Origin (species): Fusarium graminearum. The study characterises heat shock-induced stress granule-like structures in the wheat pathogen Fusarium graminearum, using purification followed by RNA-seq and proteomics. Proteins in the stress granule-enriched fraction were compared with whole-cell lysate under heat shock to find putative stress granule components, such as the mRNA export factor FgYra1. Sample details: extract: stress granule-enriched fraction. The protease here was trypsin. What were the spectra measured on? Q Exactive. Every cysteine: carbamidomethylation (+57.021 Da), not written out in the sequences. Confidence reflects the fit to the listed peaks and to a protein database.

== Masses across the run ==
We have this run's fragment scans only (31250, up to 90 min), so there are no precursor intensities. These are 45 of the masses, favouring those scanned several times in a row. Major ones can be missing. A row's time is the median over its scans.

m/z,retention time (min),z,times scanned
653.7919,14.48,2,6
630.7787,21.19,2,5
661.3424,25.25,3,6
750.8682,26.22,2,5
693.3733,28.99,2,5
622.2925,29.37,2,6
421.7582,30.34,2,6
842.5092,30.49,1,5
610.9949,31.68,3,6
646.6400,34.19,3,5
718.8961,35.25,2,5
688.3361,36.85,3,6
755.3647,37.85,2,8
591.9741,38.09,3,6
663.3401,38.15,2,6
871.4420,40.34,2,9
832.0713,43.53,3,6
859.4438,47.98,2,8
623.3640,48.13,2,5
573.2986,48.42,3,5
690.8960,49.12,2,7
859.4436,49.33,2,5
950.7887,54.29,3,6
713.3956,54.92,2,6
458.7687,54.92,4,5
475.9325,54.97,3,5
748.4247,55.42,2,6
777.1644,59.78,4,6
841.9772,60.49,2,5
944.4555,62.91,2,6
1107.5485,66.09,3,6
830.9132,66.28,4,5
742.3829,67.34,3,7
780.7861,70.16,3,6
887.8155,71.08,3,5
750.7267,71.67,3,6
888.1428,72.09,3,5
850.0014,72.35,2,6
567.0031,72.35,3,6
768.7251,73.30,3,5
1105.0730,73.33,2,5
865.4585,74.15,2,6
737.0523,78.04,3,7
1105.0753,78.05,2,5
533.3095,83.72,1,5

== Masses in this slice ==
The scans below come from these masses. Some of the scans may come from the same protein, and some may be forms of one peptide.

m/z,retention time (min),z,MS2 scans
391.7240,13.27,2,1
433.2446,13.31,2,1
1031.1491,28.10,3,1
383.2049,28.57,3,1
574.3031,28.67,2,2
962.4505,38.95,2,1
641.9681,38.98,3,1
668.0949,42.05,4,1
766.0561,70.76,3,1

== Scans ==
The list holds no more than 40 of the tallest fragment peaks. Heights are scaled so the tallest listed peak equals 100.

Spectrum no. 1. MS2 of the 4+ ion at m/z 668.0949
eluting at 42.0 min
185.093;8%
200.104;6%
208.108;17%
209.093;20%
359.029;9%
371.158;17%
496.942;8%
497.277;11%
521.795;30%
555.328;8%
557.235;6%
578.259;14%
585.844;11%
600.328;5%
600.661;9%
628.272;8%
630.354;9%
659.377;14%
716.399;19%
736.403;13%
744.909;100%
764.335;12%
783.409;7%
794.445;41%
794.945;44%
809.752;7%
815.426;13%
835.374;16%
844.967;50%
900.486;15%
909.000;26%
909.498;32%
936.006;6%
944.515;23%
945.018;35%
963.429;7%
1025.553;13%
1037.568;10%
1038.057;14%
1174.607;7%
Proposed sequence: QPPSGEWAQTVGNFKPAYRPVPSR
ID confidence: confident
Protein: Succinate dehydrogenase assembly factor 2, mitochondrial (FUG_LOCUS35159, A0A2H3FTM8, Gibberella zeae)
Annotation: y13^2 = 744.909; y15^2 = 844.967; y14^2 M+1 = 794.945; y14^2 = 794.445; y17^2 M+1 = 945.018; y16^2 M+1 = 909.498; y9^2 = 521.795; y16^2 = 909.000; y17^2 = 944.515; b2-NH3 = 209.093; y12^2 = 716.399; PSGE internal = 371.158; b2-H2O = 208.108; b8-H2O = 835.374; y16-NH3^2 = 900.486; y11^2 = 659.377; b6-H2O = 578.259; y13-NH3^2 = 736.403; y9-NH3 = 1025.553; y22^3 = 815.426; b7-H2O = 764.335; y10^2 = 585.844; y13^3 M+1 = 497.277; y5 = 555.328; PS internal = 185.093; y13^3 = 496.942; PSGEWA internal = 628.272; b9-H2O = 963.429; PSGEW internal = 557.235; y17-NH3^2 = 936.006; AQ internal = 200.104

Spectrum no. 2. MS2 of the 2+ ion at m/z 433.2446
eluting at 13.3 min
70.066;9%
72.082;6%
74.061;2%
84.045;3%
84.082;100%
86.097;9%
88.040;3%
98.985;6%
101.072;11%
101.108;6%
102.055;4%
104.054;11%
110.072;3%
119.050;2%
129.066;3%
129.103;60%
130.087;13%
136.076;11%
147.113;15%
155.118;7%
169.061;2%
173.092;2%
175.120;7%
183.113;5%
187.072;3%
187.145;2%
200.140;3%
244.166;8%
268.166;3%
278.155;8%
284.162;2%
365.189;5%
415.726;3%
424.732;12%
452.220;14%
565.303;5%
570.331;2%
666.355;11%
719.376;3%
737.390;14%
Proposed sequence: KATLSSMK
ID confidence: confident
Protein: Translation machinery-associated protein 20 (FUG_LOCUS133181, A0A2H3GEC1, Gibberella zeae)
Annotation: imm K-NH3 = 84.082; y1-H2O = 129.103; y1 = 147.113; y7 = 737.390; y4 = 452.220; y1-NH3 = 130.087; prec-NH3^2 = 424.732; y6 = 666.355; imm M = 104.054; imm L/I = 86.097; y2 = 278.155; a1 = 101.108; b2-NH3 = 183.113; y3 = 365.189; y5 = 565.303; b7 = 719.376; b2 = 200.140; b6-H2O = 570.331; imm T = 74.061; b3-NH3 = 284.162

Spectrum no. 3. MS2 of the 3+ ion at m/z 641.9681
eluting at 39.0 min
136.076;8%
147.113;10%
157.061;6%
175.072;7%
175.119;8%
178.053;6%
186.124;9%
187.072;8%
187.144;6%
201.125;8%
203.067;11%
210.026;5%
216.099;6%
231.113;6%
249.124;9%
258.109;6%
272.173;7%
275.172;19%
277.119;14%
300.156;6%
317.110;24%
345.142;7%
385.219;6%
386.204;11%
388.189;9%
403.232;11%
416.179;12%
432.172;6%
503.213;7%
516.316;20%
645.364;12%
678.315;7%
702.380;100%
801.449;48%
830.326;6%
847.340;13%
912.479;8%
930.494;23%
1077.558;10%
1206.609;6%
Proposed sequence: SDNVSSQEFEVGELQGAK
ID confidence: confident
Protein: Succinate dehydrogenase assembly factor 2, mitochondrial (FUG_LOCUS35159, A0A2H3FTM8, Gibberella zeae)
Annotation: y7 = 702.380; y8 = 801.449; b3 = 317.110; y9 = 930.494; y5 = 516.316; y3 = 275.172; EF internal = 277.119; b8 = 847.340; b4 = 416.179; y6 = 645.364; y4 = 403.232; y4-NH3 = 386.204; b2 = 203.067; y10 = 1077.558; y1 = 147.113; EF-CO internal = 249.124; GE internal = 187.072; y9-H2O = 912.479; y2-NH3 = 201.125; a2 = 175.072; SQE internal = 345.142; b5 = 503.213; QE internal = 258.109; y4-H2O = 385.219; SSQE internal = 432.172; y11 = 1206.609; b8-NH3 = 830.326; GEL internal = 300.156; SQ internal = 216.099

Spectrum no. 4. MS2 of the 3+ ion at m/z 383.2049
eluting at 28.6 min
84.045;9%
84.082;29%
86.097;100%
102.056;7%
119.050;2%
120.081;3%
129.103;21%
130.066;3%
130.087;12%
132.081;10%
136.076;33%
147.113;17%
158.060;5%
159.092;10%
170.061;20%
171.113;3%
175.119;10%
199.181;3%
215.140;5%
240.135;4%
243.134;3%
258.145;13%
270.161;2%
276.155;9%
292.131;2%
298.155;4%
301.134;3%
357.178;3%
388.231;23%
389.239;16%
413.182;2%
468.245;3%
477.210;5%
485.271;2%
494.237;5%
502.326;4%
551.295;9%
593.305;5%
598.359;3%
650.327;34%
Proposed sequence: WKDSEILEK
ID confidence: confident
Protein: Succinate dehydrogenase assembly factor 2, mitochondrial (FUG_LOCUS35159, A0A2H3FTM8, Gibberella zeae)
Annotation: imm L/I = 86.097; imm K-NH3 = 84.082; y1-H2O = 129.103; y1 = 147.113; y3 = 389.239; y2-H2O = 258.145; y1-NH3 = 130.087; imm W = 159.092; y2 = 276.155; imm E-H2O = 84.045; imm E = 102.056; EI-CO internal = 215.140; b2-NH3 = 298.155; y6^3 = 240.135; y4 = 502.326; EI internal = 243.134; y2-NH3^2 = 130.066; b3-NH3 = 413.182

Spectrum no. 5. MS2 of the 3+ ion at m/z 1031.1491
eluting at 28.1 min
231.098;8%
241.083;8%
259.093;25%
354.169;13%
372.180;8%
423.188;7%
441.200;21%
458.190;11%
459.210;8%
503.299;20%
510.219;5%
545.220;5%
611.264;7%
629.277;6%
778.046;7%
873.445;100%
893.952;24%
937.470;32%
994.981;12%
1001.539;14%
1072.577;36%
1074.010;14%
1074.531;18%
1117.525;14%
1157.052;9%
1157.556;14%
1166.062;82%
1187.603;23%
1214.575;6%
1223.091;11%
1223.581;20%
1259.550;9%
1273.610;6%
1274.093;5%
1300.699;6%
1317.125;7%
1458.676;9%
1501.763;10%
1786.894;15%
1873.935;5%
Proposed sequence: EELSSTNPSSADSPSTSNIDAKPSADQVTR
ID confidence: confident
Protein: Succinate dehydrogenase assembly factor 2, mitochondrial (FUG_LOCUS35159, A0A2H3FTM8, Gibberella zeae)
Annotation: y8 = 873.445; y23^2 = 1166.062; y10 = 1072.577; y18^2 = 937.470; b2 = 259.093; y17^2 = 893.952; y11 = 1187.603; b4-H2O = 441.200; y4 = 503.299; y17 = 1786.894; y21^2 = 1074.010; y23-NH3^2 = 1157.556; y9 = 1001.539; y22^2 = 1117.525; b3-H2O = 354.169; y19^2 = 994.981; y24^2 = 1223.091; PSSAD internal = 458.190; y14 = 1501.763; y23-H2O^2 = 1157.052; b3 = 372.180; b4 = 459.210; a2 = 231.098; b2-H2O = 241.083; y26^2 = 1317.125; y12 = 1300.699; y25^2 = 1273.610; y24-NH3^2 = 1214.575; b6-H2O = 629.277; PSSADS internal = 545.220; y18 = 1873.935

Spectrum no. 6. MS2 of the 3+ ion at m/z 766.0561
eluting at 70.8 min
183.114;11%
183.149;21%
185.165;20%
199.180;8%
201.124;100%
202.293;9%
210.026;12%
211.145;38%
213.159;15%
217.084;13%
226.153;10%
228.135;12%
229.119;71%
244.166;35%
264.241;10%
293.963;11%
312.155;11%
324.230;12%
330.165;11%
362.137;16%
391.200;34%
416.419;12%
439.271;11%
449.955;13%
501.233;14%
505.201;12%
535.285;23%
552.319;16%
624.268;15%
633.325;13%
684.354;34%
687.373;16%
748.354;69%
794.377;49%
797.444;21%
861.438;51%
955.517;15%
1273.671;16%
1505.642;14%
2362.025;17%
Proposed sequence: DLLDTYPLLNNYIDEIM(ox)PK
ID confidence: fairly confident
Protein: Translation machinery-associated protein 20 (FUG_LOCUS133181, A0A2H3GEC1, Gibberella zeae)
Annotation: a2 = 201.124; b2 = 229.119; y6 = 748.354; y7 = 861.438; PL internal = 211.145; y2 = 244.166; y3 = 391.200; y6-CH4SO = 684.354; PL-CO internal = 183.149; y7-CH4SO = 797.444; y5 = 633.325; DT internal = 217.084; PLL internal = 324.230; LN internal = 228.135; LDT-H2O internal = 312.155; LDT internal = 330.165; y2-H2O = 226.153

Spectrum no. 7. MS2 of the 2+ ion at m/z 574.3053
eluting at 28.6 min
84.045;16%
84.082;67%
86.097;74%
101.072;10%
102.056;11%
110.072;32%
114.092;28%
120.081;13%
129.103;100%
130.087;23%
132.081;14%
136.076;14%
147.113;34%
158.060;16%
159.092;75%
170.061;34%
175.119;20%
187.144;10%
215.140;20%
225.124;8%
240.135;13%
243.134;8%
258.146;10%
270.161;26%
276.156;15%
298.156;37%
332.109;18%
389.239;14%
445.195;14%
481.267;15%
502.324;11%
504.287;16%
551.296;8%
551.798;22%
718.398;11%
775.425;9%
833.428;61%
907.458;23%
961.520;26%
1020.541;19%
The same neutral mass as scan 4, at another charge and at about the same time. Recurring here: that scan's y1, y2, y3 and y4.
Proposed sequence: WKDSEILEK
ID confidence: confident
Protein: Succinate dehydrogenase assembly factor 2, mitochondrial (FUG_LOCUS35159, A0A2H3FTM8, Gibberella zeae)
Annotation: y1-H2O = 129.103; imm W = 159.092; imm L/I = 86.097; imm K-NH3 = 84.082; y7 = 833.428; b2-NH3 = 298.156; y1 = 147.113; y8 = 961.520; y1-NH3 = 130.087; EI-CO internal = 215.140; DSE internal = 332.109; imm E-H2O = 84.045; y2 = 276.156; y8^2 = 481.267; DSEI internal = 445.195; y3 = 389.239; imm E = 102.056; y6 = 718.398; y4 = 502.324; y2-H2O = 258.146; EI internal = 243.134; EI-H2O internal = 225.124

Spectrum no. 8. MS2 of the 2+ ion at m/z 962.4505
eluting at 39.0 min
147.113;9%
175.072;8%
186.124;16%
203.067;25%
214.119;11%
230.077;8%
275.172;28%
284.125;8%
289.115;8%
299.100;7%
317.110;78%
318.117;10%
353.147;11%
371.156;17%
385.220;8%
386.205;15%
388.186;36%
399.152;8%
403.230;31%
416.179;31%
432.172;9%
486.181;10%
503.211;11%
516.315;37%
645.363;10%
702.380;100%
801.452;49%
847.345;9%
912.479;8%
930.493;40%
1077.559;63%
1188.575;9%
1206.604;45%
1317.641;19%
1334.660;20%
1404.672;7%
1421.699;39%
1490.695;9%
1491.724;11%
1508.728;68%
The same neutral mass as scan 3, at another charge and at about the same time. The peaks in common include that scan's y4, y5, y6, y7, y8, y9, y10 and y11.
Proposed sequence: SDNVSSQEFEVGELQGAK
ID confidence: confident
Protein: Succinate dehydrogenase assembly factor 2, mitochondrial (FUG_LOCUS35159, A0A2H3FTM8, Gibberella zeae)
Annotation: y7 = 702.380; b3 = 317.110; y14 = 1508.728; y10 = 1077.559; y8 = 801.452; y11 = 1206.604; y9 = 930.493; y13 = 1421.699; y5 = 516.315; a4 = 388.186; b4 = 416.179; y4 = 403.230; y3 = 275.172; b2 = 203.067; y12 = 1334.660; y12-NH3 = 1317.641; NV-CO internal = 186.124; y4-NH3 = 386.205; NV internal = 214.119; b5 = 503.211; b5-NH3 = 486.181; y6 = 645.363; b8 = 847.345; SSQE internal = 432.172; y1 = 147.113; a2 = 175.072; y4-H2O = 385.220; y9-H2O = 912.479; b4-NH3 = 399.152; a3 = 289.115; DN internal = 230.077; y13-NH3 = 1404.672; b3-H2O = 299.100

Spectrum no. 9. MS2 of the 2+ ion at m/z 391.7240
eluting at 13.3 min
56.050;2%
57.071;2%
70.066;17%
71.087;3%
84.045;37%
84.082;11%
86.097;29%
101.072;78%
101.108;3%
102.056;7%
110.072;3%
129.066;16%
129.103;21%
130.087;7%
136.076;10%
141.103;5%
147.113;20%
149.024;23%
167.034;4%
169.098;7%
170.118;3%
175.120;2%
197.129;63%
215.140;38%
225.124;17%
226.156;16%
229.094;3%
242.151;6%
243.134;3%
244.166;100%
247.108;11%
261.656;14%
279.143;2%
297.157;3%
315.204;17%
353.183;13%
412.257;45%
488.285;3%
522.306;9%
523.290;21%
Proposed sequence: EIQPAPK
ID confidence: confident
Protein: Translation machinery-associated protein 20 (FUG_LOCUS133181, A0A2H3GEC1, Gibberella zeae)
Annotation: y2 = 244.166; imm Q = 101.072; y4 = 412.257; a2 = 215.140; imm E-H2O = 84.045; imm L/I = 86.097; y5-NH3 = 523.290; y1-H2O = 129.103; y1 = 147.113; y3 = 315.204; imm P = 70.066; b2-H2O = 225.124; y2-H2O = 226.156; b3-H2O = 353.183; imm K-NH3 = 84.082; a1 = 102.056; y1-NH3 = 130.087; PA internal = 169.098; IQ internal = 242.151; PA-CO internal = 141.103; QPA internal = 297.157; imm K = 101.108; b2 = 243.134

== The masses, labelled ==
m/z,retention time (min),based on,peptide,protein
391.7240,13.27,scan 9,EIQPAPK,Translation machinery-associated protein 20 (A0A2H3GEC1)
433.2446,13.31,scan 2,KATLSSMK,Translation machinery-associated protein 20 (A0A2H3GEC1)
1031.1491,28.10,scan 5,EELSSTNPSSADSPSTSNIDAKPSADQVTR,"Succinate dehydrogenase assembly factor 2, mitochondrial (A0A2H3FTM8)"
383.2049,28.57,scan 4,WKDSEILEK,"Succinate dehydrogenase assembly factor 2, mitochondrial (A0A2H3FTM8)"
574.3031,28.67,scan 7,WKDSEILEK,"Succinate dehydrogenase assembly factor 2, mitochondrial (A0A2H3FTM8)"
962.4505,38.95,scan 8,SDNVSSQEFEVGELQGAK,"Succinate dehydrogenase assembly factor 2, mitochondrial (A0A2H3FTM8)"
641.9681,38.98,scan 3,SDNVSSQEFEVGELQGAK,"Succinate dehydrogenase assembly factor 2, mitochondrial (A0A2H3FTM8)"
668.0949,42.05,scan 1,QPPSGEWAQTVGNFKPAYRPVPSR,"Succinate dehydrogenase assembly factor 2, mitochondrial (A0A2H3FTM8)"
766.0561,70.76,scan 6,DLLDTYPLLNNYIDEIM(ox)PK,Translation machinery-associated protein 20 (A0A2H3GEC1)

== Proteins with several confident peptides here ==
- Scans 1, 3, 4, 5, 7 and 8: 4 peptides of Succinate dehydrogenase assembly factor 2, mitochondrial (FUG_LOCUS35159, A0A2H3FTM8, Gibberella zeae). These scans cover residues 33-50 and 124-186 of its 217 residues.
- Scans 2, 6 and 9: 3 peptides of Translation machinery-associated protein 20 (FUG_LOCUS133181, A0A2H3GEC1, Gibberella zeae). These scans cover residues 5-11 and 25-51 of its 203 residues.